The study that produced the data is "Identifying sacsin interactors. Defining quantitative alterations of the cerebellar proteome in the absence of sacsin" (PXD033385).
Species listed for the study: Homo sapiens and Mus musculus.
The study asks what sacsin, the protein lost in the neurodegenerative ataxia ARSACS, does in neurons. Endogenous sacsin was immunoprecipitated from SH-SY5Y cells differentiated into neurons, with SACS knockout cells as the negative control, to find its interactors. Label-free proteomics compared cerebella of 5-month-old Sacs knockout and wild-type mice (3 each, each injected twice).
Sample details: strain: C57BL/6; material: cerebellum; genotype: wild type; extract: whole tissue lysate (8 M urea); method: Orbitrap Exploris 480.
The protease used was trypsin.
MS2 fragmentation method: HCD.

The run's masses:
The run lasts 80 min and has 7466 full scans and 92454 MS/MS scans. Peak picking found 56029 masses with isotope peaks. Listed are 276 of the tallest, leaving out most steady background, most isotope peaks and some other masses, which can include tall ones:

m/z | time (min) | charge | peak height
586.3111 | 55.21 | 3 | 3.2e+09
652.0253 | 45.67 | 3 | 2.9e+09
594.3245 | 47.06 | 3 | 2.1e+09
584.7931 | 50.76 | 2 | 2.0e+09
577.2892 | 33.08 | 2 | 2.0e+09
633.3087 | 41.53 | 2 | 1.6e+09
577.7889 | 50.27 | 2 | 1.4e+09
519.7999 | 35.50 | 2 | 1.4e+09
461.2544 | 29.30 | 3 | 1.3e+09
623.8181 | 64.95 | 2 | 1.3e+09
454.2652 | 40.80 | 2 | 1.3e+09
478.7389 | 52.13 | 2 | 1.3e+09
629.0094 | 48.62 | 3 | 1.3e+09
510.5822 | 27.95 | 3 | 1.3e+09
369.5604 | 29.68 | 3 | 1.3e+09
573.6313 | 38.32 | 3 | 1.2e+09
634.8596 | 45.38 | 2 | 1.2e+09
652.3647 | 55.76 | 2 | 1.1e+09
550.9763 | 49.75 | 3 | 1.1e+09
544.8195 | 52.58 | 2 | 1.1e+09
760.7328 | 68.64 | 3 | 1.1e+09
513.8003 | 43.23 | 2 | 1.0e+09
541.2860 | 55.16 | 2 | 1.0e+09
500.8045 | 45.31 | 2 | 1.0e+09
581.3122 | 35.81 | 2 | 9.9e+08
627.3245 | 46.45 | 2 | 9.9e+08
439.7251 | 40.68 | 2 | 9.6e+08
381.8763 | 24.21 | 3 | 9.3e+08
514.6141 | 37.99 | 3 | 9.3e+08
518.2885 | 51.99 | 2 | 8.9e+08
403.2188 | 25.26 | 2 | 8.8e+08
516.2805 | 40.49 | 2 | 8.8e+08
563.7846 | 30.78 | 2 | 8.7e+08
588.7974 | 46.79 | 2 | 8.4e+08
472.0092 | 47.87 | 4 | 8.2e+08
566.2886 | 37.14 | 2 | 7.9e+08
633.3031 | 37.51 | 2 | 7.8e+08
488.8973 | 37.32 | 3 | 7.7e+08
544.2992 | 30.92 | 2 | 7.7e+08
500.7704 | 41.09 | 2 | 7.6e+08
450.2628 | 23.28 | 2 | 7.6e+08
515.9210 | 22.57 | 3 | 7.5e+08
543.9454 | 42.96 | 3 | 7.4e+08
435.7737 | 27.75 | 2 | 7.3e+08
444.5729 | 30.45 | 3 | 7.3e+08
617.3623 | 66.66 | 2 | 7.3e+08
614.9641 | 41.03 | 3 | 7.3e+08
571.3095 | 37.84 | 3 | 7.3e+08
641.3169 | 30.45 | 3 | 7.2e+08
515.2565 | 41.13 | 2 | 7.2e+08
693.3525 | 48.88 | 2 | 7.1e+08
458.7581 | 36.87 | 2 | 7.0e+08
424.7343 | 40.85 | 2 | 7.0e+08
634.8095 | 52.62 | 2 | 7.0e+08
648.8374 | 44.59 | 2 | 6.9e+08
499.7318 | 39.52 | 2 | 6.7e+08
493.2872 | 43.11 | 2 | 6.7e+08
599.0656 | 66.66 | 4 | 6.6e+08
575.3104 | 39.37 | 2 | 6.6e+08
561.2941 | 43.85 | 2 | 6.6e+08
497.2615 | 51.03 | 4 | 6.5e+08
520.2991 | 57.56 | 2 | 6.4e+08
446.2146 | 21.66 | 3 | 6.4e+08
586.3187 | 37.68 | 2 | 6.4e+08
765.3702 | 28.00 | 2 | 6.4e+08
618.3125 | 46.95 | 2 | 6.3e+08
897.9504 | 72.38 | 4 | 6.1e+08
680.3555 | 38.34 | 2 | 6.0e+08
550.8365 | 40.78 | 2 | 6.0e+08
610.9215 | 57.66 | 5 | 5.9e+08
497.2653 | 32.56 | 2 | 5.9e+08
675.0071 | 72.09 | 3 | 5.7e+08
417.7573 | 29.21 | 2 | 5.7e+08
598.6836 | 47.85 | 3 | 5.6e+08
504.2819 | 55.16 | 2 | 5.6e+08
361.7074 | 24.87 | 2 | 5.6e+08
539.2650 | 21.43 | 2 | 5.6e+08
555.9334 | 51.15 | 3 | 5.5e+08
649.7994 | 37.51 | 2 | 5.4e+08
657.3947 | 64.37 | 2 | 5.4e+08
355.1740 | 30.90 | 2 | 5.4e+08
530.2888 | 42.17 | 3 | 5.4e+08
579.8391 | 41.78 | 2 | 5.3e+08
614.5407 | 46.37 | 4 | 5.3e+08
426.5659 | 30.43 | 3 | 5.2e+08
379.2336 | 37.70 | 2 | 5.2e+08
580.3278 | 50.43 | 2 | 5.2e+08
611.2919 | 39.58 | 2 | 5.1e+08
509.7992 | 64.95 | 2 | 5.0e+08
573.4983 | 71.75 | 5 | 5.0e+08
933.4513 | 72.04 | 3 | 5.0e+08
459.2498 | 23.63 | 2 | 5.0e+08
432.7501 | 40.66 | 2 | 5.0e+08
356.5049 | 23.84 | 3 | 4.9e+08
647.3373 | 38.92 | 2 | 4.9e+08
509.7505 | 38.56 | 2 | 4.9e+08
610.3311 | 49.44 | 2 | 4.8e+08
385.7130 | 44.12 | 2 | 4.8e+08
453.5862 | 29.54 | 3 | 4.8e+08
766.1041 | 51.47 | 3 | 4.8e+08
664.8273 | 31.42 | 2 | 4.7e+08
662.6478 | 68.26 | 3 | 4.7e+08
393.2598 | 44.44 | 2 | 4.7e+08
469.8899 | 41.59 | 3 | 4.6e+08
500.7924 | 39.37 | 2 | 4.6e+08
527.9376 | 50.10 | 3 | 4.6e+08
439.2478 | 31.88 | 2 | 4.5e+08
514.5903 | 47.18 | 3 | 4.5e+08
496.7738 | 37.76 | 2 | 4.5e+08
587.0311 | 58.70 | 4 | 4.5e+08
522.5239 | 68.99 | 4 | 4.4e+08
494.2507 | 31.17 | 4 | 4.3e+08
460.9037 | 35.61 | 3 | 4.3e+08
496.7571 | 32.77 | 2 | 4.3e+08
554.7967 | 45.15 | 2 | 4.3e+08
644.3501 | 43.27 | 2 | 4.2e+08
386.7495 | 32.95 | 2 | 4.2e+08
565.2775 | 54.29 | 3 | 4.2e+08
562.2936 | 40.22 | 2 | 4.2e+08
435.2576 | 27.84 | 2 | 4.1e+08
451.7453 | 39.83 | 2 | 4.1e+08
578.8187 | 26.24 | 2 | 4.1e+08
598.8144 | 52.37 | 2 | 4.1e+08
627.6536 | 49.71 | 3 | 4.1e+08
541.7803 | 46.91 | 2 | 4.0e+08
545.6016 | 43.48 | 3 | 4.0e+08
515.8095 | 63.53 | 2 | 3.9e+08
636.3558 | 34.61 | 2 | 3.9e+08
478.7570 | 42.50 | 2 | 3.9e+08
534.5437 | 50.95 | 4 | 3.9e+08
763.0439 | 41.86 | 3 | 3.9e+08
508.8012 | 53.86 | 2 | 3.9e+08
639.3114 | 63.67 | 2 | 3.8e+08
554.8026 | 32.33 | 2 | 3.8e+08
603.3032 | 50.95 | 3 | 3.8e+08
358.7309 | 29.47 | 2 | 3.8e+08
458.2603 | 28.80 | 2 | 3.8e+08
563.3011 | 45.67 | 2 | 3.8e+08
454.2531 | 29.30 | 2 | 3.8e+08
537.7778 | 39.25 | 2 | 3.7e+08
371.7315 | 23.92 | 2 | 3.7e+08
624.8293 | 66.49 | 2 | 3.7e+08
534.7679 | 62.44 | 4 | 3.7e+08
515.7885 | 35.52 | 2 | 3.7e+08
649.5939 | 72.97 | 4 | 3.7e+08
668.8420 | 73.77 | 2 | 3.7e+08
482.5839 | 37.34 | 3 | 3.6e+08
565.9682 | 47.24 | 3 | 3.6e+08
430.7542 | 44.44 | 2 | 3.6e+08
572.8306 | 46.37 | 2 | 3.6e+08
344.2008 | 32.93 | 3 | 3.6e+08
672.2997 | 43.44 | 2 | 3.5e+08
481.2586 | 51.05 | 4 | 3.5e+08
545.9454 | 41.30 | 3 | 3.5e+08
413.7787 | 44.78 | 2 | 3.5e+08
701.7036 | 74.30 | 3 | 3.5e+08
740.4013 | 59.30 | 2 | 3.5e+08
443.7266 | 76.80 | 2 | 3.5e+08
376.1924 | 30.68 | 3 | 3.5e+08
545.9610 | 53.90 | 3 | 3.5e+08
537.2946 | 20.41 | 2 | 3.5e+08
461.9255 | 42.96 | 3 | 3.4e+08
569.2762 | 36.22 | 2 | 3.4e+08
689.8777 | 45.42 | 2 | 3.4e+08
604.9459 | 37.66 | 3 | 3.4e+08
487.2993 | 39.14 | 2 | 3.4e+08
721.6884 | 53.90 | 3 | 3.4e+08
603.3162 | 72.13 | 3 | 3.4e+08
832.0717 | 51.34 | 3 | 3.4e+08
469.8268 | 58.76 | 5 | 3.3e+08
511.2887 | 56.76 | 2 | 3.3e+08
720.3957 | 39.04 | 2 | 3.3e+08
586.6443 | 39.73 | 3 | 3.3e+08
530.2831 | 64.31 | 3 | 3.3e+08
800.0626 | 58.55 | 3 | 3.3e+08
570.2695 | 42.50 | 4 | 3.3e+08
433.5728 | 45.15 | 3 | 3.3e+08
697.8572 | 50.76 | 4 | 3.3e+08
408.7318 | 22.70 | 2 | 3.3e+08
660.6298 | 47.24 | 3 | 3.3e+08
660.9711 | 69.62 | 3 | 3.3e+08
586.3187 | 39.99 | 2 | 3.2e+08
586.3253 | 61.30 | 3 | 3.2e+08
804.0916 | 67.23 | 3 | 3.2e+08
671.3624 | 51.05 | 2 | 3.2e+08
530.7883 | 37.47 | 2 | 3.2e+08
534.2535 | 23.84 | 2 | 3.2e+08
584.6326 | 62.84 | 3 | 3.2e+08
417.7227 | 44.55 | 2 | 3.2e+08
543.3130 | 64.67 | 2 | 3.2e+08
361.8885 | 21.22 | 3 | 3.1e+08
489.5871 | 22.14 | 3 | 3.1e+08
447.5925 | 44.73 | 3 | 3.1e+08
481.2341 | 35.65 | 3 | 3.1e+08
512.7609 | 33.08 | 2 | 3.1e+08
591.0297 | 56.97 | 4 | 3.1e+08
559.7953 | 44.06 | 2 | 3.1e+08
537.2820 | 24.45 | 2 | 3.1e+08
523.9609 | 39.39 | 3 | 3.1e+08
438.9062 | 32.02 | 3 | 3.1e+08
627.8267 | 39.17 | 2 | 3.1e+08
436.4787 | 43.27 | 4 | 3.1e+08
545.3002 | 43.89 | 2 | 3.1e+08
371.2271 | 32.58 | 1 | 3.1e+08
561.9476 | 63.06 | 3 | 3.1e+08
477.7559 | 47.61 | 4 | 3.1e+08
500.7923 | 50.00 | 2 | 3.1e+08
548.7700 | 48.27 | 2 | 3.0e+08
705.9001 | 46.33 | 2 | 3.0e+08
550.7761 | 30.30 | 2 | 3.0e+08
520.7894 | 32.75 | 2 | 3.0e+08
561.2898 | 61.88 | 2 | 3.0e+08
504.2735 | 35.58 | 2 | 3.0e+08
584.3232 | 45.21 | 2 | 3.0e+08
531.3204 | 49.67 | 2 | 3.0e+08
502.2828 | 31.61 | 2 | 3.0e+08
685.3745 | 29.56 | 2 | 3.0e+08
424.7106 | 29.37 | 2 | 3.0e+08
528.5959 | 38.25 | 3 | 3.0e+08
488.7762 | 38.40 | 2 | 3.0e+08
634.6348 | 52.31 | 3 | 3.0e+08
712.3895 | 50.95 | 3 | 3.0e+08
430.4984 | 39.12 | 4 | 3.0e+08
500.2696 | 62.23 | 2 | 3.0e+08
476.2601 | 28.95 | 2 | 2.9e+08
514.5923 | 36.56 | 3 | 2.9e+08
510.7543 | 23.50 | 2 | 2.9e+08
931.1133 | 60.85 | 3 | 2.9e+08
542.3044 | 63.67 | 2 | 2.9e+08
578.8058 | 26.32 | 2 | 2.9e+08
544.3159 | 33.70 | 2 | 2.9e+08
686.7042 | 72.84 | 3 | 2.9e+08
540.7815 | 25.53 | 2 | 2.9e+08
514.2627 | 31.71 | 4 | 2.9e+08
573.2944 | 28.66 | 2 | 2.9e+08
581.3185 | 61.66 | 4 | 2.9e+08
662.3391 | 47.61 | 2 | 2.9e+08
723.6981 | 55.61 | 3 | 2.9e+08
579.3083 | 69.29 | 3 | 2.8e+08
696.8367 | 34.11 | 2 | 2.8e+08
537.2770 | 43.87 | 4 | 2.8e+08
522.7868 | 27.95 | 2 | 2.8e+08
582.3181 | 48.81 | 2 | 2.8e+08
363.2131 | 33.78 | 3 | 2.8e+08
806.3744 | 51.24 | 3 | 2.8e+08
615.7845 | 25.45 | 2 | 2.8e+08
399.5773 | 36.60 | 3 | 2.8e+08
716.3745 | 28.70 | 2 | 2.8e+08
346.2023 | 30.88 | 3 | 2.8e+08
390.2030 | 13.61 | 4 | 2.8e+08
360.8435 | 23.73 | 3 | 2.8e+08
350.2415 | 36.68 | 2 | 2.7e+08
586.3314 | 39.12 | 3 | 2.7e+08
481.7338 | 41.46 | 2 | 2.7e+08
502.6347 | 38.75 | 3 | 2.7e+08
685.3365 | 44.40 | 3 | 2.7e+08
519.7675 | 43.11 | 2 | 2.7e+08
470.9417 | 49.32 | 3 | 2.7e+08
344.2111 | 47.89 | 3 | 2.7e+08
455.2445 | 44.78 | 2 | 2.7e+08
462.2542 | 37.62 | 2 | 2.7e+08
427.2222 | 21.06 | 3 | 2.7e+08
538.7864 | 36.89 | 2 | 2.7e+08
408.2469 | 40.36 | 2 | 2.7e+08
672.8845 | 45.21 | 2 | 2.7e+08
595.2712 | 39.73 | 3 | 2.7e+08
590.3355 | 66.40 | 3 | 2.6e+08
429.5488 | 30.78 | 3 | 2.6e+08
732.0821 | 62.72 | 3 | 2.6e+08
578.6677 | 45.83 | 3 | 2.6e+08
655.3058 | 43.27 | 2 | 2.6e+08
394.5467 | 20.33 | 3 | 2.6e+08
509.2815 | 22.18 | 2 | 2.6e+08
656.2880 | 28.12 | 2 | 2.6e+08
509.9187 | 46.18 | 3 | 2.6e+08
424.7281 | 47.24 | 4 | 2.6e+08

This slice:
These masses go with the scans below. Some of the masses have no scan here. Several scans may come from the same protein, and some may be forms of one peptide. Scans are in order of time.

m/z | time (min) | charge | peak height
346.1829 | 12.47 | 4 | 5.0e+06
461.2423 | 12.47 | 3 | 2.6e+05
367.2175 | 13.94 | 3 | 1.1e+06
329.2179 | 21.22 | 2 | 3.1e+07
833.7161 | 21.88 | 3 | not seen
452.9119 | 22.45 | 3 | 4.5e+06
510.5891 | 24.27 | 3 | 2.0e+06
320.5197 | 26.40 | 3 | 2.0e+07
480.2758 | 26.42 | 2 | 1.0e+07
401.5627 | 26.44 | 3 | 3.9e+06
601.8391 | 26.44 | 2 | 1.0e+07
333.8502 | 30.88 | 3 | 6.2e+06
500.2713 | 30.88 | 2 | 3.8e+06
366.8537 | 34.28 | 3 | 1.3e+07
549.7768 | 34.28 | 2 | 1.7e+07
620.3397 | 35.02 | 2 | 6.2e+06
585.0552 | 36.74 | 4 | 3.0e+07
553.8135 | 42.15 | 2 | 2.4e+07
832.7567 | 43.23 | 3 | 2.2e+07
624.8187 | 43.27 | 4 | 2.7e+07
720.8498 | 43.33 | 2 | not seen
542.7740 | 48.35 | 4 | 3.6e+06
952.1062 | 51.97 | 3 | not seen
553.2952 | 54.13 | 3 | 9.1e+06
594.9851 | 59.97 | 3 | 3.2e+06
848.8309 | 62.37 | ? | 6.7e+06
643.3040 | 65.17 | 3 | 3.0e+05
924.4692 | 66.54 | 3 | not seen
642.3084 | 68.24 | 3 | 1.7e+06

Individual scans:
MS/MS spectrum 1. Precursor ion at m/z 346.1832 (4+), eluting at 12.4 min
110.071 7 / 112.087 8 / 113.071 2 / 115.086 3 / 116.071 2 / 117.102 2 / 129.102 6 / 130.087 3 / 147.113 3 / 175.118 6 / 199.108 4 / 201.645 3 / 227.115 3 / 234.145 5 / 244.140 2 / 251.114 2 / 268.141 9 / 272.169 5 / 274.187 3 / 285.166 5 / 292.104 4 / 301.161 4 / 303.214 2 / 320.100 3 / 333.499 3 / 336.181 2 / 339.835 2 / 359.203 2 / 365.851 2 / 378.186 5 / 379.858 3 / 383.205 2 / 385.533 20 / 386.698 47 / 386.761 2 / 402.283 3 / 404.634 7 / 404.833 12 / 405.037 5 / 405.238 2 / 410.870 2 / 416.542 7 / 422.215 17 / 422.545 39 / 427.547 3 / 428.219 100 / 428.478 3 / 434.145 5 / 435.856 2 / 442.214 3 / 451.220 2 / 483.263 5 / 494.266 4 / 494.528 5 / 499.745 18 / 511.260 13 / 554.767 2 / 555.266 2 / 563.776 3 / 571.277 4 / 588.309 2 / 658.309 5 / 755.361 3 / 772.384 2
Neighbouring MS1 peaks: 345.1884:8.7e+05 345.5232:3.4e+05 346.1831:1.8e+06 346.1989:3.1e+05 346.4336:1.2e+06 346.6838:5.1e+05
Fragment ions: 112.087: immonium R-NH3, 175.118: y1, 272.169: y2, 285.166: QR internal, 333.499: y8 3+, 378.186: y6-NH3 2+, 383.205: RPE internal, 385.533: y9 3+, 386.698: y6 2+, 428.219: y10 3+, 442.214: y7-H2O 2+, 451.220: y7 2+, 499.745: y8 2+, 511.260: QRPE internal, 571.277: y4-NH3, 588.309: y4, 658.309: y5-NH3, 755.361: y6-NH3, 772.384: y6
Ranking:
* VQRPEPSC[Carbamidomethyl]RPR	confident, 99%

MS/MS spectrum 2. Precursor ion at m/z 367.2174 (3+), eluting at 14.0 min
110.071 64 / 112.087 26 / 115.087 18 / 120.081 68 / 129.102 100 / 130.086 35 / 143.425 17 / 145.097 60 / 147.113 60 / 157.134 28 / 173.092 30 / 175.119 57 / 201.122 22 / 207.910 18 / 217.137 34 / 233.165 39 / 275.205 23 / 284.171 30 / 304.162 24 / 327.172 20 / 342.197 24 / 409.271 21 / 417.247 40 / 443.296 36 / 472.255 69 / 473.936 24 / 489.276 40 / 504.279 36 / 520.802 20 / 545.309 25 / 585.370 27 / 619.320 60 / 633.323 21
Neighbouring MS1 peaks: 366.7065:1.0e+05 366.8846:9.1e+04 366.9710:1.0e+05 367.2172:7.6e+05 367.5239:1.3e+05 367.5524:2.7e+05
Fragment ions: nothing assigned
Ranking: no reliable match

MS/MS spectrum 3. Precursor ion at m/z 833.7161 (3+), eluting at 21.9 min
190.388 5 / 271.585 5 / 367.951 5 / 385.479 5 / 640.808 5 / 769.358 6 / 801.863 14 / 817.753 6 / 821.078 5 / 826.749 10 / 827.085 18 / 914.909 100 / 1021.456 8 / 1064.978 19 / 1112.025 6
Fragment ions: 801.863: y17 2+, 914.909: y19 2+, 1021.456: y21 2+, 1064.978: y22 2+
Ranking:
* LEQSNVPEGPGSGTGDESSGPRGER	tentative, 60%

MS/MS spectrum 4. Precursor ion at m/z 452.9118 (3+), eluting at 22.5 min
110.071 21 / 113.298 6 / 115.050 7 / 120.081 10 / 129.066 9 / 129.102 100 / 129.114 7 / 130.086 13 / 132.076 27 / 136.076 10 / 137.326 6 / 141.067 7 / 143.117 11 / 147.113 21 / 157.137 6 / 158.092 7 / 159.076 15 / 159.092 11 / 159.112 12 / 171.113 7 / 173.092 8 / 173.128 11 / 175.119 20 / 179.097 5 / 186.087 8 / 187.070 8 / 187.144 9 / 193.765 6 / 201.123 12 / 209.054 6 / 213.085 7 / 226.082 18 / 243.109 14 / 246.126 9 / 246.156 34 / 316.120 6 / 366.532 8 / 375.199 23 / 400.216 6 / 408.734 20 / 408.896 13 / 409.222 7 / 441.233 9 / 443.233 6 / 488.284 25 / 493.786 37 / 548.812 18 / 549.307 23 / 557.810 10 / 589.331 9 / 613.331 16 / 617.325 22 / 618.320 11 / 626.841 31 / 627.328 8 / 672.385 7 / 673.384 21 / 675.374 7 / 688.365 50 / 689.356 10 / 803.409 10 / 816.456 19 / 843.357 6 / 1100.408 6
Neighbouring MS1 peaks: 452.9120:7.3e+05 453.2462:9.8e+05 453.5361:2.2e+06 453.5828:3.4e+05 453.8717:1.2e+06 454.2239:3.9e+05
Fragment ions: 129.114: immonium R, 158.092: y1-NH3, 175.119: y1, 179.097: y3-H2O 2+, 226.082: b2-NH3, 243.109: b2, 246.156: y2, 375.199: y3, 400.216: y7-NH3 2+, 408.734: y7 2+, 488.284: y4, 493.786: y9 2+, 548.812: y10-H2O 2+, 549.307: y10-NH3 2+, 557.810: y10 2+, 613.331: y11-NH3 2+, 617.325: y5, 688.365: y6, 816.456: y7
Ranking:
* NQQGIKAEIEAR	confident, 99%

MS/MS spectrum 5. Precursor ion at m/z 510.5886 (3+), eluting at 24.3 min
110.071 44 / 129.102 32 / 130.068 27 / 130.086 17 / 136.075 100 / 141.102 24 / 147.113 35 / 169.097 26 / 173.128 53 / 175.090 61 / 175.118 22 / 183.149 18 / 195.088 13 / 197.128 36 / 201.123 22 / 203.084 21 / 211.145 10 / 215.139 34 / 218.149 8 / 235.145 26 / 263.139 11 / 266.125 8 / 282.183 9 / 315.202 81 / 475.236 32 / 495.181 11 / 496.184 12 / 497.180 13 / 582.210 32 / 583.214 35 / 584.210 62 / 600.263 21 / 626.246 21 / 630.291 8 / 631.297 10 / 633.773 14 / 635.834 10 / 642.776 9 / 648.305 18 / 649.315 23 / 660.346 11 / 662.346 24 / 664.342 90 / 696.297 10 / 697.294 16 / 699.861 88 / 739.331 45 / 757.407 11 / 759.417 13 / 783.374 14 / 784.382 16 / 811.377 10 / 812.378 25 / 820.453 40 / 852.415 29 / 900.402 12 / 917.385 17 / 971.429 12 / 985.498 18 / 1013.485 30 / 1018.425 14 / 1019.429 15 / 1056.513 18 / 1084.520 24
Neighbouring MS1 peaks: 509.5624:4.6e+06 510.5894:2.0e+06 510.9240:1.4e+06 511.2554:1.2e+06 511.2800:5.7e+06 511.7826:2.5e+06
Fragment ions: 129.102: y1-H2O, 130.086: y1-NH3, 147.113: y1, 175.090: a2, 201.123: y2-NH3, 203.084: b2, 218.149: y2, 282.183: LPA internal, 315.202: y3, 635.834: y12 2+, 664.342: y13 2+, 699.861: y14 2+
Ranking:
* MAGGPTRMEGNLPAK	fairly confident, 90%

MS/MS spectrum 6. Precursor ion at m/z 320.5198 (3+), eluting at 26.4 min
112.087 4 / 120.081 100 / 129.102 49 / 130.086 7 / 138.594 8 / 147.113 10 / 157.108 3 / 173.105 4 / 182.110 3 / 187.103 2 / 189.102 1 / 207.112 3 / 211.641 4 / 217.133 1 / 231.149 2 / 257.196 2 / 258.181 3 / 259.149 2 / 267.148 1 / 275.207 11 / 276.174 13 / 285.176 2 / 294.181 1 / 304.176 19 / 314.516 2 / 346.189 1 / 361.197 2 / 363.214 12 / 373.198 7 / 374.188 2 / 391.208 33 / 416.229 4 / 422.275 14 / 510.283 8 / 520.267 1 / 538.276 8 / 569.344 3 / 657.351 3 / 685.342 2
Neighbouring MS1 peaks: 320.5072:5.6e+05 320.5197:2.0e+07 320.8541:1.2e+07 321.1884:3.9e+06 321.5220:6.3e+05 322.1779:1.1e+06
Fragment ions: 112.087: immonium R-NH3, 120.081: immonium F, 129.102: y1-H2O, 130.086: y1-NH3, 147.113: y1, 187.103: b3-H2O 2+, 211.641: y3 2+, 257.196: y2-H2O, 258.181: y2-NH3, 275.207: y2, 285.176: y4 2+, 304.176: b2, 314.516: precursor-H2O 3+, 363.214: a3, 373.198: b3-H2O, 391.208: b3, 422.275: y3, 510.283: a4, 520.267: b4-H2O, 538.276: b4, 569.344: y4, 657.351: a5, 685.342: b5
Ranking:
* RFSFFKK	confident, 99%

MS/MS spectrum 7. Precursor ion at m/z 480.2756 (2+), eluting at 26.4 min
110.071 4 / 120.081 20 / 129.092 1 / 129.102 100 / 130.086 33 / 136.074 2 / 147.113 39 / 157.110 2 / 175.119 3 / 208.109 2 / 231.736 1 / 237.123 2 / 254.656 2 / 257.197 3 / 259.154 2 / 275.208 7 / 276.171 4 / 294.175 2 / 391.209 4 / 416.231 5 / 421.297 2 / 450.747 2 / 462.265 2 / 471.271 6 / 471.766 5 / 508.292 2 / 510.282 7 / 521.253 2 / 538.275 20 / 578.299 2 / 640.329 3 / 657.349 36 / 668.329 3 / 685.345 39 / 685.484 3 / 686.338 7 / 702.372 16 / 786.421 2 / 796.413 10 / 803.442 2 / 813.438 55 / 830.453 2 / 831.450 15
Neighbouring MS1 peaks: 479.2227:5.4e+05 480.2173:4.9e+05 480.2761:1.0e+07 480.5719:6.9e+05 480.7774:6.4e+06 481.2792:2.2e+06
Same neutral mass as scan 6, at another charge and at about the same time. Recurring here: that scan's b3, b4, b5, y1 and y2.
Fragment ions: 120.081: immonium F, 129.102: y1-H2O, 130.086: y1-NH3, 147.113: y1, 257.197: y2-H2O, 275.208: y2, 276.171: FK internal, 391.209: b3, 471.271: precursor-H2O 2+, 471.766: precursor-NH3 2+, 510.282: a4, 521.253: b4-NH3, 538.275: b4, 657.349: a5, 685.345: b5, 786.421: y6-NH3, 796.413: b6-NH3, 803.442: y6, 813.438: b6
Ranking:
* RFSFFKK	fairly confident, 95%

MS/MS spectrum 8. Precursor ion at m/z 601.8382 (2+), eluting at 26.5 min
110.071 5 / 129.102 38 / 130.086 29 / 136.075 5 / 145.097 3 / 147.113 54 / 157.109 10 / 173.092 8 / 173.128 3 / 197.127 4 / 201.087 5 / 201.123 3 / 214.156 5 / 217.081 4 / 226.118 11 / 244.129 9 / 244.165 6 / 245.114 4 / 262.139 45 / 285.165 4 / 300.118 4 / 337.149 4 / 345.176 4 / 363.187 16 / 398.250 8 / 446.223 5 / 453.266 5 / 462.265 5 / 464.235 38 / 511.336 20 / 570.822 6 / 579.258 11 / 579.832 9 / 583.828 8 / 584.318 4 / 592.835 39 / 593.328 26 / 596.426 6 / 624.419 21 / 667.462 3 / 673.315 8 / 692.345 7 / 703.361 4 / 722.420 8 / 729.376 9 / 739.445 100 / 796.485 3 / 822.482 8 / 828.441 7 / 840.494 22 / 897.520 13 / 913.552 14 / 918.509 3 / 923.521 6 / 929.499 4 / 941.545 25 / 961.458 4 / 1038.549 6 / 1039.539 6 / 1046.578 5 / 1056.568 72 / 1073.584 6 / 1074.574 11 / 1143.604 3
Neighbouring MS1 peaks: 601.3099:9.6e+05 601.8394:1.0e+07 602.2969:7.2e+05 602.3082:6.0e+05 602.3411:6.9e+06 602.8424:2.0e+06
Fragment ions: 129.102: y1-H2O, 130.086: y1-NH3, 147.113: y1, 217.081: DT internal, 244.129: y2-H2O, 245.114: y2-NH3, 262.139: y2, 285.165: b2, 345.176: y3-H2O, 363.187: y3, 398.250: b3, 446.223: y4-H2O, 462.265: b8-H2O 2+, 464.235: y4, 511.336: b4, 579.258: y5, 592.835: precursor-H2O 2+, 593.328: precursor-NH3 2+, 596.426: a5, 624.419: b5, 692.345: y6, 722.420: b6-NH3, 739.445: b6, 822.482: b7-H2O, 840.494: b7, 913.552: a8, 918.509: y8, 923.521: b8-H2O, 941.545: b8, 1038.549: b9-H2O, 1039.539: b9-NH3, 1046.578: y9, 1056.568: b9
Ranking:
* RQLLLDTTDK	confident, 99%

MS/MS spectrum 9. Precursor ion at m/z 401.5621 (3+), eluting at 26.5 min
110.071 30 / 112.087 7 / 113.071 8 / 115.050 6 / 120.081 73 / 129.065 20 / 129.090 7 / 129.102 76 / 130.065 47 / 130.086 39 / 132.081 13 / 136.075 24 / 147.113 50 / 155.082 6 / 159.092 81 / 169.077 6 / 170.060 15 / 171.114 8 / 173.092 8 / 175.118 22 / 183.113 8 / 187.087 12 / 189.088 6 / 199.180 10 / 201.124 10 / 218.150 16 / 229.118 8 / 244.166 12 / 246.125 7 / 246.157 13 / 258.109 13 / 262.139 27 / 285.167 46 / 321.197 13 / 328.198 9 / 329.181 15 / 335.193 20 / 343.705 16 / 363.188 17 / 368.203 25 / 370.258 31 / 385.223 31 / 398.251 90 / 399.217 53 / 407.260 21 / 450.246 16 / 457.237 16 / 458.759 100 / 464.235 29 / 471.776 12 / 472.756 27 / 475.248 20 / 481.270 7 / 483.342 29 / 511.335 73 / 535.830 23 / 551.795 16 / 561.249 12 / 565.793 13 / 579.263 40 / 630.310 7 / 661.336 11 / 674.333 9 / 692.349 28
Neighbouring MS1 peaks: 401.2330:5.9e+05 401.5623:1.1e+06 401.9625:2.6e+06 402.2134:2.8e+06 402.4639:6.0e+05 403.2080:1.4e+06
Same neutral mass as scan 8, at another charge and at about the same time. The peaks in common include scan 8's b3, b4, y1, y2, y3, y4, y5 and y6.
Fragment ions: 112.087: immonium R-NH3, 129.102: y1-H2O, 130.086: y1-NH3, 147.113: y1, 173.092: y3-H2O 2+, 262.139: y2, 285.167: b2, 363.188: y3, 370.258: a3, 398.251: b3, 464.235: y4, 483.342: a4, 511.335: b4, 561.249: y5-H2O, 579.263: y5, 674.333: y6-H2O, 692.349: y6
Ranking:
* RQLLLDTTDK	confident, 99%

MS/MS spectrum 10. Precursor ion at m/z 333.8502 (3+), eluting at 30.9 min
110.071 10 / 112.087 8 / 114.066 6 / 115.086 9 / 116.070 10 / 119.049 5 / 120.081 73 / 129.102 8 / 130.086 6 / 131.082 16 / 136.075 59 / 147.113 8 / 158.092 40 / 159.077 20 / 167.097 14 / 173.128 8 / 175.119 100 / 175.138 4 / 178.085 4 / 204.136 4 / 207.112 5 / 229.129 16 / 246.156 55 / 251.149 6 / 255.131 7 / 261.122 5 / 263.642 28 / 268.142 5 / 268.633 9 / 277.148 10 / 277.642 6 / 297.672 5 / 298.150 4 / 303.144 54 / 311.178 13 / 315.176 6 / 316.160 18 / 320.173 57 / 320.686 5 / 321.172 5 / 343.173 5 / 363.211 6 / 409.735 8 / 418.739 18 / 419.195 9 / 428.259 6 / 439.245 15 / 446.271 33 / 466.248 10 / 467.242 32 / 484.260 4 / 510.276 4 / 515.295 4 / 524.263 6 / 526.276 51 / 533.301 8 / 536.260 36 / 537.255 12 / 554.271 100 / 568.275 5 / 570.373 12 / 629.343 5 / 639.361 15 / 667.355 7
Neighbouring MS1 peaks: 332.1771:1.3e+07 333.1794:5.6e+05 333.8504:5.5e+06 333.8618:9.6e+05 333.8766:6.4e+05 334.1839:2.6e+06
Fragment ions: 112.087: immonium R-NH3, 120.081: immonium F, 131.082: SA-CO internal, 136.075: immonium Y, 158.092: y1-NH3, 159.077: SA internal, 167.097: y3 2+, 175.119: y1, 229.129: y2-NH3, 246.156: y2, 268.633: b4-H2O 2+, 277.642: b4 2+, 303.144: b2-NH3, 315.176: y3-H2O, 316.160: y3-NH3, 320.173: b2, 409.735: y7-H2O 2+, 418.739: y7 2+, 428.259: y4-H2O, 439.245: a3, 446.271: y4, 467.242: b3, 515.295: y5-H2O, 526.276: a4, 533.301: y5, 536.260: b4-H2O, 554.271: b4, 639.361: a5, 667.355: b5
Ranking:
* YRFSLSAR	confident, 99%

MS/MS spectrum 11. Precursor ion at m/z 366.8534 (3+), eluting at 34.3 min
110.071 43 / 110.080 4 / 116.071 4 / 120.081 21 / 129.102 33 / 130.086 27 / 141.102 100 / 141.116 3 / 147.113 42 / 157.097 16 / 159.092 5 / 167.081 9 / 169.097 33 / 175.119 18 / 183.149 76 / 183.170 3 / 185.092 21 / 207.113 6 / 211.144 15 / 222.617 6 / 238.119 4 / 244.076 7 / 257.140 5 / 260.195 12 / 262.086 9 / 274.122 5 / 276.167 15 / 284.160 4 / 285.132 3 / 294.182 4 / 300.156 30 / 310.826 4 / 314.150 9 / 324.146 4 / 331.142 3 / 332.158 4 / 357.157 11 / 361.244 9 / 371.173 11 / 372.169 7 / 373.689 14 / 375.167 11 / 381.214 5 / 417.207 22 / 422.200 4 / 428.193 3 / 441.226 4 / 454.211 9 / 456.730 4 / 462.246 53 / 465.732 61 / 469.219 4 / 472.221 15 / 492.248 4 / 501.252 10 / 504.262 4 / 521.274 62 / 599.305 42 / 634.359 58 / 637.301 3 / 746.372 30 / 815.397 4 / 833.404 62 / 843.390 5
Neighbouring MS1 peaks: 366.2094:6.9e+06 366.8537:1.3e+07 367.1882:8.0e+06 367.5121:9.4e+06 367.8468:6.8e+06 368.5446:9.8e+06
Fragment ions: 110.071: immonium H, 120.081: immonium F, 141.102: a2, 157.097: PS-CO internal, 159.092: immonium W, 167.081: PS-H2O internal, 169.097: b2, 175.119: y1, 185.092: PS internal, 257.140: FH-CO internal, 276.167: y2, 285.132: FH internal, 300.156: y4 2+, 310.826: y7 3+, 314.150: PSF-H2O internal, 324.146: HW internal, 332.158: PSF internal, 372.169: SFH internal, 373.689: y5 2+, 417.207: y6 2+, 456.730: y7-H2O 2+, 462.246: y3, 465.732: y7 2+, 469.219: PSFH internal, 492.248: y8-H2O 2+, 501.252: y8 2+, 599.305: y4, 746.372: y5, 815.397: y6-H2O, 833.404: y6
Ranking:
* PAPSFHWTR	confident, 99%

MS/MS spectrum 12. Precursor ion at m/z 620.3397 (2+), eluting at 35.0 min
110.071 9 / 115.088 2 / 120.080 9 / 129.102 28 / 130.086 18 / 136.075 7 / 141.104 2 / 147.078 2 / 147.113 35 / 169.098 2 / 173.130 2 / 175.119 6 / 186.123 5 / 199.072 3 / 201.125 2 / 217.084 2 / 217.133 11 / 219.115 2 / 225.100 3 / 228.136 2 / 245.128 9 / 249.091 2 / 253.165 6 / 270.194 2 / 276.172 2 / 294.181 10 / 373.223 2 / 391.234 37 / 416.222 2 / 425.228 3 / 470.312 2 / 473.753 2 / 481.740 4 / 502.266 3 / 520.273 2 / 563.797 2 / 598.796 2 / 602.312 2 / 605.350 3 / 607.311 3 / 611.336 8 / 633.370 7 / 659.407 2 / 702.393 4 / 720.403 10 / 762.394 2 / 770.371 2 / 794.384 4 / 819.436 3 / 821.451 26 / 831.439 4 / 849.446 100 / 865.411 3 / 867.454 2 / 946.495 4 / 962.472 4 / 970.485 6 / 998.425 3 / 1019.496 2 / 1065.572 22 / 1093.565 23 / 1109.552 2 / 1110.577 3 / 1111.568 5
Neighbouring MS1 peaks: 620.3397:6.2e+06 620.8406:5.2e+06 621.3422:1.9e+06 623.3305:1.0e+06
Fragment ions: 120.080: immonium F, 129.102: y1-H2O, 130.086: y1-NH3, 136.075: immonium Y, 147.113: y1, 173.130: SL-CO internal, 201.125: SL internal, 217.133: PF-CO internal, 245.128: PF internal, 253.165: b2-NH3, 270.194: b2, 276.172: y2-H2O, 294.181: y2, 373.223: y3-H2O, 391.234: y3, 416.222: b7-H2O 2+, 425.228: b7 2+, 470.312: b4, 473.753: b8 2+, 502.266: y4-H2O, 520.273: y4, 563.797: y9 2+, 607.311: y5, 611.336: precursor-H2O 2+, 633.370: b5, 702.393: b6-H2O, 720.403: b6, 770.371: y6, 821.451: a7, 831.439: b7-H2O, 849.446: b7, 946.495: b8, 970.485: y8, 1065.572: a9, 1093.565: b9, 1109.552: y9-NH3
Ranking:
* IRSLYSEPFK	confident, 99%

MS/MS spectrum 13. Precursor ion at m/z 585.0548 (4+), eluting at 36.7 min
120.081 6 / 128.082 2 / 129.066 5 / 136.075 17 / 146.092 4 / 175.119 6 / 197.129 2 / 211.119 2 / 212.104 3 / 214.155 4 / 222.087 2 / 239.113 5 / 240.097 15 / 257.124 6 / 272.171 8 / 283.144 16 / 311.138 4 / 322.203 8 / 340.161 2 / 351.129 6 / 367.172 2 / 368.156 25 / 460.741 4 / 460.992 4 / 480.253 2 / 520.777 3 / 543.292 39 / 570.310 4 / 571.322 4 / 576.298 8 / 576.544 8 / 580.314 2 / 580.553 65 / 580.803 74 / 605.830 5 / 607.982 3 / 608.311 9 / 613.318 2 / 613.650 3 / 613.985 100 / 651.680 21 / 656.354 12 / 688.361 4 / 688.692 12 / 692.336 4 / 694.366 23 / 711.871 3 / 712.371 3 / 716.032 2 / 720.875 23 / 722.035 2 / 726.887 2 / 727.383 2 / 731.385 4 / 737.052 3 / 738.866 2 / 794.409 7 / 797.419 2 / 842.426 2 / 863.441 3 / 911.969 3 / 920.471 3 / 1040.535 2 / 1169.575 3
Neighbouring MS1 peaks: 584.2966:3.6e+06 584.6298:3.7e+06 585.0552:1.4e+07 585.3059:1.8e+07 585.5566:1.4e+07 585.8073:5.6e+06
Fragment ions: 175.119: y1, 239.113: b2-H2O, 240.097: b2-NH3, 257.124: b2, 322.203: y5 2+, 367.172: b3-H2O, 368.156: b3-NH3, 480.253: b4-H2O, 543.292: y15 3+, 571.322: y10 2+, 580.553: precursor-H2O 4+, 580.803: precursor-NH3 4+, 613.985: y17 3+, 651.680: y18 3+, 692.336: b6-H2O, 694.366: y19 3+, 726.887: y13-NH3 2+, 727.383: y13-NH3 2+ 13C, 737.052: y20 3+, 738.866: b14-H2O 2+, 863.441: y16-NH3 2+, 911.969: y17-NH3 2+, 920.471: y17 2+
Ranking:
* QQQLPDGTGRDLNAAEALQRR	fairly confident, 90%

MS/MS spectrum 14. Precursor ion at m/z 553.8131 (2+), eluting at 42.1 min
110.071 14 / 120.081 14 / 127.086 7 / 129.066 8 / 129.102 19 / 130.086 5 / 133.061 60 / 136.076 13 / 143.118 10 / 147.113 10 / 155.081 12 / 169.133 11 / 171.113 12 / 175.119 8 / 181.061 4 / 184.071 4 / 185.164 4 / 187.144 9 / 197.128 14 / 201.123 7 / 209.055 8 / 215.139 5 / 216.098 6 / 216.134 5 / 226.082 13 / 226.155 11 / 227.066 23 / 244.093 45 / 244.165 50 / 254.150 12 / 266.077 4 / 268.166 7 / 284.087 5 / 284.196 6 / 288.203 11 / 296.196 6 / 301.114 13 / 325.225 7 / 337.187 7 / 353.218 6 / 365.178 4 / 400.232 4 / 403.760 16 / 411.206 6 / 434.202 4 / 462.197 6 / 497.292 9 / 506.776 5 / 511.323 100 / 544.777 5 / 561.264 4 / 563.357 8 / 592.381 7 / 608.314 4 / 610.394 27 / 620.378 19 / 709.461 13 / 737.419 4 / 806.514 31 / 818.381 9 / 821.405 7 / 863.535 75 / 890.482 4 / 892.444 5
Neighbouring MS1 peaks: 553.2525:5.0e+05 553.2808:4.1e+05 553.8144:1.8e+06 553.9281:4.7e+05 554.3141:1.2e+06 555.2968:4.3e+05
Fragment ions: 127.086: GP-CO internal, 129.102: y1-H2O, 130.086: y1-NH3, 143.118: GL-CO internal, 147.113: y1, 155.081: GP internal, 169.133: PV-CO internal, 171.113: GL internal, 197.128: PV internal, 216.098: a2, 226.082: b2-H2O, 226.155: y2-H2O, 227.066: b2-NH3, 244.093: b2, 244.165: y2, 254.150: GPV internal, 268.166: PGL internal, 284.087: b3-NH3, 296.196: PVV internal, 301.114: b3, 353.218: GPVV internal, 403.760: y8 2+, 511.323: y5, 563.357: PVVPGL internal, 610.394: y6, 709.461: y7, 806.514: y8, 863.535: y9
Ranking:
* DQGPVVPGLPK	confident, 99%

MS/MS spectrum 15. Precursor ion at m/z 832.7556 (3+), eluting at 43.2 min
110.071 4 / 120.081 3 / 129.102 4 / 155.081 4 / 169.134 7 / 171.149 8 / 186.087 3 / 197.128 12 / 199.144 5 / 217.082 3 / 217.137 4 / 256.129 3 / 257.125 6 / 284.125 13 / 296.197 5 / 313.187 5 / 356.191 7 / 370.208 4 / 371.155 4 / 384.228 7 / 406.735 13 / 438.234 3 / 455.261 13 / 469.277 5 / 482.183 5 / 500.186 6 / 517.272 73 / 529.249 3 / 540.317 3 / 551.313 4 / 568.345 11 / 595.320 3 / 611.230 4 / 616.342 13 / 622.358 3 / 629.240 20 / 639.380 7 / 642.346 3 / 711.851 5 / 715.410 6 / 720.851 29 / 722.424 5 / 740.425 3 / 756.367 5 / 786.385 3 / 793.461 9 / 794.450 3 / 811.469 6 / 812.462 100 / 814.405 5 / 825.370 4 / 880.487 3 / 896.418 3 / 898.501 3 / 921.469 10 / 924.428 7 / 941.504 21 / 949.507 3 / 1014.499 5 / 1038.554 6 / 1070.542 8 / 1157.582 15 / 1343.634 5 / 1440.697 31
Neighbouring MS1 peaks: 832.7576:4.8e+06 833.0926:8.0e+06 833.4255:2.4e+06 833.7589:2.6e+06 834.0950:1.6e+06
Fragment ions: 155.081: PG internal, 169.134: PV-CO internal, 171.149: a2, 186.087: NA internal, 197.128: PV internal, 199.144: b2, 217.082: ES internal, 256.129: SAP internal, 257.125: NAA internal, 284.125: PGE internal, 296.197: PVV internal, 313.187: b3, 356.191: VNAA internal, 370.208: NAAI internal, 371.155: PGES internal, 384.228: b4, 406.735: y8 2+, 438.234: b5-NH3, 455.261: b5, 517.272: y5, 551.313: b6-NH3, 568.345: b6, 616.342: y6, 622.358: b7-NH3, 629.240: PGESEE internal, 639.380: b7, 711.851: y14-H2O 2+, 715.410: y7, 720.851: y14 2+, 722.424: b8-H2O, 740.425: b8, 756.367: y15 2+, 793.461: b9-H2O, 811.469: b9, 812.462: y8, 880.487: b10-H2O, 898.501: b10, 941.504: y9, 1038.554: b12-H2O, 1070.542: y10, 1157.582: y11, 1343.634: y13, 1440.697: y14
Ranking:
* VVNAAIATASSAPGESEEPVVPSASR	confident, 99%

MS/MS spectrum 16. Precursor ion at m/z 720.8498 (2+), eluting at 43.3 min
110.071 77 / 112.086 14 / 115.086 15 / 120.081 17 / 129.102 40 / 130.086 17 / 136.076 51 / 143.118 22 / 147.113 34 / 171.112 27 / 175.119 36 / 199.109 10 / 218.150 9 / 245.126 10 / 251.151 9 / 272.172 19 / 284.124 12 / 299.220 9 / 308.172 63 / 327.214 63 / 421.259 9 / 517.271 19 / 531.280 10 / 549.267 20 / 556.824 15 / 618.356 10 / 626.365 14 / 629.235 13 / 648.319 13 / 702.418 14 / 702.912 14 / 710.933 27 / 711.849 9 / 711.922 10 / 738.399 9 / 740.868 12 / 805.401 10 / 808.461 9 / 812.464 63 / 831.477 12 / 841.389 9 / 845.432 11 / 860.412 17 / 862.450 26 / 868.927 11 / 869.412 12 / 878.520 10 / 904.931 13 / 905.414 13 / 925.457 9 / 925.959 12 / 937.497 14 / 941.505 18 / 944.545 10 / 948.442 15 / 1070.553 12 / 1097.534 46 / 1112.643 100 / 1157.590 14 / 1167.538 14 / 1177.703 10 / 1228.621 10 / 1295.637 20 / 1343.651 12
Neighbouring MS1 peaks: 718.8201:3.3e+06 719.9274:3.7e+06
Compared with scan 15, this peptide measures about 1055.56 Da lighter. The peaks in common include scan 15's y5, y8, y9, y10, y11 and y13.
Fragment ions: 112.086: immonium R-NH3, 175.119: y1, 245.126: y2-NH3, 284.124: b3, 517.271: y5, 629.235: b6, 711.849: precursor-H2O 2+, 812.464: y8, 941.505: y9, 1070.553: y10, 1157.590: y11, 1343.651: y13
Ranking:
* PGESEEPVVPSASR	confident, 99%

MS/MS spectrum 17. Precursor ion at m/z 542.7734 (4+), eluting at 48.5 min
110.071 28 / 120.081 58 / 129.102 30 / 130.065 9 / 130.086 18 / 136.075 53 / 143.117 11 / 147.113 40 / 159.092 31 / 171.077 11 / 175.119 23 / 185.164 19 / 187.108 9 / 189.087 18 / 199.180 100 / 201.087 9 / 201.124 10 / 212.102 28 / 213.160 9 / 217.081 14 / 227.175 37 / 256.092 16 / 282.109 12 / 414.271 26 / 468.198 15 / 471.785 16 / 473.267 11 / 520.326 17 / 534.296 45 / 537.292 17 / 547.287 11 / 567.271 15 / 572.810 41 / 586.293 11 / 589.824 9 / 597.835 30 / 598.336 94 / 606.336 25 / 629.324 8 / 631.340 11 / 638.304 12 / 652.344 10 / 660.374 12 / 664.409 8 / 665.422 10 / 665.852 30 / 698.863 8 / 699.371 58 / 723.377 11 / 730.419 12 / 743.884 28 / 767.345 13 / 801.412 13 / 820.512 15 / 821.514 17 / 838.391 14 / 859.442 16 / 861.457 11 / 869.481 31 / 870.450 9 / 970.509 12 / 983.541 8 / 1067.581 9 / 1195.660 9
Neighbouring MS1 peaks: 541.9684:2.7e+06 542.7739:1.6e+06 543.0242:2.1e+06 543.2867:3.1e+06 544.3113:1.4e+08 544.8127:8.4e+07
Fragment ions: 110.071: immonium H, 159.092: immonium W, 175.119: y1, 468.198: b4, 473.267: y9 2+, 537.292: y10 2+, 567.271: b5, 572.810: y11 2+, 638.304: b6, 665.852: y12 2+, 767.345: b7, 801.412: y15 2+, 838.391: b8
Ranking:
* HMQAVAEAWAQLQGSSAARR	fairly confident, 90%

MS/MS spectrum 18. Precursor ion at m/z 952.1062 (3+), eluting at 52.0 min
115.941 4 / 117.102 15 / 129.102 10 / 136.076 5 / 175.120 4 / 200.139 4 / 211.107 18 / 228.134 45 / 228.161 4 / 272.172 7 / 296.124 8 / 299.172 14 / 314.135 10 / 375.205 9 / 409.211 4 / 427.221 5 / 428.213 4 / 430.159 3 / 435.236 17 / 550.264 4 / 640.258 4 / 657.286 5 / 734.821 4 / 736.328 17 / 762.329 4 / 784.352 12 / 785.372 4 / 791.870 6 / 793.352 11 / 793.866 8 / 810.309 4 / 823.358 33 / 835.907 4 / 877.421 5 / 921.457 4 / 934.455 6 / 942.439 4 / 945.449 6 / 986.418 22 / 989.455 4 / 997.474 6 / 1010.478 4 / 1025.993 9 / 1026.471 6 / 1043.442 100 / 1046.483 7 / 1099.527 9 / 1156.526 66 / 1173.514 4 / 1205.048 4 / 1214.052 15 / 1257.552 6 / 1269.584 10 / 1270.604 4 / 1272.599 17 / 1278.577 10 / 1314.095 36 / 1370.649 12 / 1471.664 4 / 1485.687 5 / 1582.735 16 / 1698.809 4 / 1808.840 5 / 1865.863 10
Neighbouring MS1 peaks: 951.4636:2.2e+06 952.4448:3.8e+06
Fragment ions: 136.076: immonium Y, 175.120: y1, 200.139: a2, 211.107: b2-NH3, 228.134: b2, 272.172: y2, 296.124: PDT-H2O internal, 299.172: b3, 314.135: PDT internal, 427.221: PDTI internal, 428.213: b4, 430.159: AEND internal, 435.236: y3, 550.264: y4, 640.258: b6-NH3, 657.286: b6, 734.821: y13-NH3 2+, 736.328: y6, 784.352: b15-H2O 2+, 791.870: y14 2+, 793.352: b15 2+, 823.358: y7, 986.418: y8, 989.455: b9, 997.474: y18 2+, 1025.993: y19 2+, 1043.442: y9, 1046.483: b10, 1099.527: y20 2+, 1156.526: y10, 1205.048: y22-H2O 2+, 1214.052: y22 2+, 1269.584: y23-H2O 2+, 1272.599: b12, 1278.577: y23 2+, 1314.095: y24 2+, 1370.649: y12, 1485.687: y13, 1582.735: y14, 1698.809: b16, 1808.840: y16, 1865.863: y17
Ranking:
* VQAENDFGKGPEPDTIIGYSGEDYPR	confident, 99%

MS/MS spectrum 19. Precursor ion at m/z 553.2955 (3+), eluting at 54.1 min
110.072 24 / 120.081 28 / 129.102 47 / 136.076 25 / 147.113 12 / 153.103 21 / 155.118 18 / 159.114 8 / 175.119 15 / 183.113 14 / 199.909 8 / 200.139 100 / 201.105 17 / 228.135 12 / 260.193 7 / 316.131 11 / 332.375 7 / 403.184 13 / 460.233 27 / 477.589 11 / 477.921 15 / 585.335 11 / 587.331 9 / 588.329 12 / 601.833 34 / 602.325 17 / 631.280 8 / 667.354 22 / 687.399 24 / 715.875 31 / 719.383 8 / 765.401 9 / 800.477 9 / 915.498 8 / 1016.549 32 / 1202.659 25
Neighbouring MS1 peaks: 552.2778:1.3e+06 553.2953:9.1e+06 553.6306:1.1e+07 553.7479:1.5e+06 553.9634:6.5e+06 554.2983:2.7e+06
Fragment ions: 175.119: y1, 200.139: a2, 228.135: b2, 316.131: PMS internal, 403.184: SVTD internal, 460.233: y4, 477.589: y13 3+, 477.921: y13 3+ 13C, 588.329: y5, 601.833: y11 2+, 631.280: PMSVTD internal, 667.354: y12 2+, 687.399: y6, 715.875: y13 2+, 800.477: y7, 915.498: y8, 1016.549: y9, 1202.659: y11
Ranking:
* NLPMSVTDIVKPGMR	confident, 99%

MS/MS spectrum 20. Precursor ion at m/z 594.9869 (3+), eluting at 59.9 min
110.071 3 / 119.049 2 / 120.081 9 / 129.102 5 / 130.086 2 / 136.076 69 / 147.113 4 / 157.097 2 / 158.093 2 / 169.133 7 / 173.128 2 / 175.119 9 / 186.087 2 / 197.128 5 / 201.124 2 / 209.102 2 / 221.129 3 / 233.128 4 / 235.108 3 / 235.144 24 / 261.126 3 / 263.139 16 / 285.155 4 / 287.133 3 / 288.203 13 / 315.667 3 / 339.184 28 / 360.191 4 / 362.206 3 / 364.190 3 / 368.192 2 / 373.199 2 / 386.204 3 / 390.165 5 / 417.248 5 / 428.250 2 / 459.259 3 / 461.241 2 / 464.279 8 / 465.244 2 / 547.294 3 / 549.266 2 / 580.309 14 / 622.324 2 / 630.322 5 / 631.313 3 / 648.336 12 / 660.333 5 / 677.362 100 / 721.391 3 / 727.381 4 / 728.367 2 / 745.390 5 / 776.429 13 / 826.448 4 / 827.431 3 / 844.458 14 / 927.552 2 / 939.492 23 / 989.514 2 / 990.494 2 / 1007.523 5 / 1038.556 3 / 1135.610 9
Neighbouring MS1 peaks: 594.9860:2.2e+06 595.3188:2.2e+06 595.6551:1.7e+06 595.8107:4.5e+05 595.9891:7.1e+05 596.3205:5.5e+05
Fragment ions: 129.102: VG-CO internal, 136.076: immonium Y, 157.097: VG internal, 158.093: y1-NH3, 169.133: PV-CO internal, 175.119: y1, 186.087: GQ internal, 197.128: PV internal, 235.144: a2, 263.139: b2, 285.155: VGQ internal, 287.133: GQT internal, 288.203: y2, 339.184: y5 2+, 360.191: PVY internal, 362.206: b3, 386.204: VGQT internal, 390.165: PYE internal, 417.248: y3, 459.259: PVYV internal, 461.241: y7-H2O 2+, 547.294: b5, 580.309: y4, 630.322: b6-H2O, 631.313: b6-NH3, 648.336: b6, 660.333: y5-NH3, 677.362: y5, 727.381: b7-H2O, 728.367: b7-NH3, 745.390: b7, 776.429: y6, 826.448: b8-H2O, 827.431: b8-NH3, 844.458: b8, 939.492: y7, 989.514: b9-H2O, 990.494: b9-NH3, 1007.523: b9, 1038.556: y8, 1135.610: y9
Ranking:
* YVVGQTPVYVPYEIR	confident, 99%

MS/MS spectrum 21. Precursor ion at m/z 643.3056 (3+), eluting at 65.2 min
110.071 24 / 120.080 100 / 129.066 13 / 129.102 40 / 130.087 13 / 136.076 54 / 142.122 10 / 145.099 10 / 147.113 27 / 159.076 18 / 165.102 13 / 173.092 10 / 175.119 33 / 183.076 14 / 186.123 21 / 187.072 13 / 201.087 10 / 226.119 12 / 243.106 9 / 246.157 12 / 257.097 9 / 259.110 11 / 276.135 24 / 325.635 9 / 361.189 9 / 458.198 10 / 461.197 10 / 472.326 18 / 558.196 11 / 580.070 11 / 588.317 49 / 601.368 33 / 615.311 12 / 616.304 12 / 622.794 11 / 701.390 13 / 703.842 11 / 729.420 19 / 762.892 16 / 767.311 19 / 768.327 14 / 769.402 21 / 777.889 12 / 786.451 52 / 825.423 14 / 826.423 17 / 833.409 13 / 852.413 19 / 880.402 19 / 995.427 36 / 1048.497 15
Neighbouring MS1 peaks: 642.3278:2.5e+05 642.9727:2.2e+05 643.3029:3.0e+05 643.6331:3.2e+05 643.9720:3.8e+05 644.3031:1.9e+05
Fragment ions: 120.080: immonium F, 159.076: a2, 175.119: y1, 187.072: b2, 246.157: y2, 472.326: y4, 601.368: y5, 729.420: y6, 767.311: b7, 786.451: y7, 880.402: b8, 995.427: b9, 1048.497: y9
Ranking:
* ADRFSSCIDM[Oxidation]GQELLAR	confident, 99%

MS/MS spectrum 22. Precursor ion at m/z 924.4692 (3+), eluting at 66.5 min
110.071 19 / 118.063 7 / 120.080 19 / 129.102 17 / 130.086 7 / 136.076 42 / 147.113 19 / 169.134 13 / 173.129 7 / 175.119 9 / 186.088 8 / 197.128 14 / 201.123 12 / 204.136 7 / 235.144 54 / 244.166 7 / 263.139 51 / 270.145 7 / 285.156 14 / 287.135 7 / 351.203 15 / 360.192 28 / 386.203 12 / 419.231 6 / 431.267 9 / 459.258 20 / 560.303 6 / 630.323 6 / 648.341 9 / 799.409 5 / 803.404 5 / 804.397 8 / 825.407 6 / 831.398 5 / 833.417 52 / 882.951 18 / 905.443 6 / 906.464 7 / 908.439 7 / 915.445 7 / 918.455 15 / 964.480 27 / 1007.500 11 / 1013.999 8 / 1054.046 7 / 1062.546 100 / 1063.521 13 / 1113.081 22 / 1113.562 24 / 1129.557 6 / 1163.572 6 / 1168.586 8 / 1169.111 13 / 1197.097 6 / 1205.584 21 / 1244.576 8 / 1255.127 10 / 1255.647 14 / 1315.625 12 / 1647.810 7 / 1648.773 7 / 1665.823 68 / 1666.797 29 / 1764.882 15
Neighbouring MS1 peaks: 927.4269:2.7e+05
Relative to scan 20, the neutral mass is about 988.45 Da heavier. Recurring here: that scan's b2, b6 and b9. Shifted by that mass, divided by the ion's charge: that scan's y1 to 1163.572 (y10 here), y5 to 1665.823 (y14 here), y5 2+ to 833.417 (y14 2+ here), y6 to 1764.882 (y15 here).
Fragment ions: 120.080: immonium F, 129.102: y1-H2O, 130.086: y1-NH3, 136.076: immonium Y, 147.113: y1, 169.134: PV-CO internal, 186.088: GQ internal, 197.128: PV internal, 204.136: y2, 235.144: a2, 263.139: b2, 285.156: VGQ internal, 287.135: GQT internal, 351.203: y3, 360.192: PVY internal, 386.203: VGQT internal, 419.231: b4, 459.258: PVYV internal, 630.323: b6-H2O, 648.341: b6, 833.417: y14 2+, 882.951: y15 2+, 918.455: precursor-H2O 3+, 964.480: y16 2+, 1007.500: b9, 1013.999: y17 2+, 1054.046: y18-NH3 2+, 1062.546: y18 2+, 1113.081: y19 2+, 1163.572: y10, 1168.586: y20-NH3 2+, 1197.097: y21-NH3 2+, 1205.584: y21 2+, 1255.127: y22 2+, 1647.810: y14-H2O, 1648.773: y14-NH3, 1665.823: y14, 1764.882: y15
Ranking:
* YVVGQTPVYVPYEIRVQAENDFGK	confident, 99%

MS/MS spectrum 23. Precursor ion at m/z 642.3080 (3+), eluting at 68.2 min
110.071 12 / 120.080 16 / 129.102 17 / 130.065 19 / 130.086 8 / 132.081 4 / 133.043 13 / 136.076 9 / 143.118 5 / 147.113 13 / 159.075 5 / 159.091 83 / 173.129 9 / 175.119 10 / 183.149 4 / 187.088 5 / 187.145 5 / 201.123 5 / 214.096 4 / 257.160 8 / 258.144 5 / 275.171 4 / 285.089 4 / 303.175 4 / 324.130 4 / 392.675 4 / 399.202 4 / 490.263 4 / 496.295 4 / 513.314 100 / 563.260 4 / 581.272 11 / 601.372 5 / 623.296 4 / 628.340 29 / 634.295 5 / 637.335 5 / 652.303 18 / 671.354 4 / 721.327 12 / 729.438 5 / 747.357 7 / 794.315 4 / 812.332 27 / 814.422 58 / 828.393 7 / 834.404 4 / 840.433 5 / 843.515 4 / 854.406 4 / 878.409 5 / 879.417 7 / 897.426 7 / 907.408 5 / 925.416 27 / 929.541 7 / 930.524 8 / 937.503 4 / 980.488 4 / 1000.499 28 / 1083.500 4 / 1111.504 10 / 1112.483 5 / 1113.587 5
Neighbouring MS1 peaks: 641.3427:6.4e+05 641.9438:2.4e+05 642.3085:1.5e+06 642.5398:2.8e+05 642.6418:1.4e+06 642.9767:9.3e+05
Fragment ions: 110.071: immonium H, 133.043: immonium C(cam), 159.091: immonium W, 173.129: SI-CO internal, 175.119: y1, 201.123: SI internal, 257.160: y4 2+, 258.144: GSI internal, 303.175: y2, 324.130: b3, 399.202: y6-NH3 2+, 513.314: y4, 563.260: b6-H2O, 581.272: b6, 628.340: y5, 634.295: b7-H2O, 652.303: b7, 794.315: b8-H2O, 812.332: b8, 814.422: y6, 897.426: a9, 907.408: b9-H2O, 925.416: b9, 1000.499: y7, 1083.500: a10, 1111.504: b10, 1113.587: y8
Ranking:
* GHEGSIAC[Carbamidomethyl]LWWDPIQR	confident, 99%

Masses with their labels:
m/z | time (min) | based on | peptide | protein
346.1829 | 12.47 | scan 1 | VQRPEPSC[Carbamidomethyl]RPR | Map6
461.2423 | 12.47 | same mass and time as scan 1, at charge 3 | VQRPEPSC[Carbamidomethyl]RPR | Map6
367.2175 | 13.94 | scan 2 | no label | -
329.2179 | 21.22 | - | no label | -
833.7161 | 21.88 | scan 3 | LEQSNVPEGPGSGTGDESSGPRGER (uncertain) | Sptbn2, if the peptide is right
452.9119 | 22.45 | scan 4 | NQQGIKAEIEAR | Sptbn2
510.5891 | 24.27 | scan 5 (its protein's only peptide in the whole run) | MAGGPTRMEGNLPAK | Kcnj3 (rests on one peptide)
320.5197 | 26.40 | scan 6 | RFSFFKK | Sptbn2
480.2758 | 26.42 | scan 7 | RFSFFKK | Sptbn2
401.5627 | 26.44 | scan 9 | RQLLLDTTDK | Sptbn2
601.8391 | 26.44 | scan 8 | RQLLLDTTDK | Sptbn2
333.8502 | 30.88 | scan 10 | YRFSLSAR | Nfasc
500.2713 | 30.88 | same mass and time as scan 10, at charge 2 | YRFSLSAR | Nfasc
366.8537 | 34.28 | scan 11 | PAPSFHWTR | Nfasc
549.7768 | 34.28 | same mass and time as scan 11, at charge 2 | PAPSFHWTR | Nfasc
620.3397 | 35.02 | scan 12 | IRSLYSEPFK | Map6
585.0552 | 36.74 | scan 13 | QQQLPDGTGRDLNAAEALQRR | Sptbn2
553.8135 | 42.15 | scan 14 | DQGPVVPGLPK | Map6
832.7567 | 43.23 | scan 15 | VVNAAIATASSAPGESEEPVVPSASR | Sptbn2
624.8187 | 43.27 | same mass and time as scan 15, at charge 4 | VVNAAIATASSAPGESEEPVVPSASR | Sptbn2
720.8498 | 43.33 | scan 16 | PGESEEPVVPSASR | Sptbn2
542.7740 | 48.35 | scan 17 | HMQAVAEAWAQLQGSSAARR | Sptbn2
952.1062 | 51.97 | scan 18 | VQAENDFGKGPEPDTIIGYSGEDYPR | a variant or close relative of Nfasc
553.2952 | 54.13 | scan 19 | NLPMSVTDIVKPGMR | Dnajb4
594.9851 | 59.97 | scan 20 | YVVGQTPVYVPYEIR | Nfasc
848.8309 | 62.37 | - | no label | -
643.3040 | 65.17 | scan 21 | ADRFSSCIDM[Oxidation]GQELLAR | Sptbn2
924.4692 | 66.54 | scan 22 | YVVGQTPVYVPYEIRVQAENDFGK | Nfasc
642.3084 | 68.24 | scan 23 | GHEGSIAC[Carbamidomethyl]LWWDPIQR | Wdfy1

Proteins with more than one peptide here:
- Scans 1, 12 and 14: 3 peptides of Microtubule-associated protein 6 (Map6, Q7TSJ2). These scans cover residues 128-138, 489-498 and 608-618 of its 906 residues.
- Scans 4, 6, 7, 8, 9, 13, 15, 16, 17 and 21: 8 peptides of Spectrin beta chain (Sptbn2, Q68FG2). These scans cover residues 1821-1841, 1881-1909, 1948-1976, 2322-2347 and 2380-2386 of its 2388 residues. Scan 3 may belong here too.
- Scans 10, 11, 18, 20 and 22: 5 peptides of Neurofascin (Nfasc, Q810U3) or of its close relatives.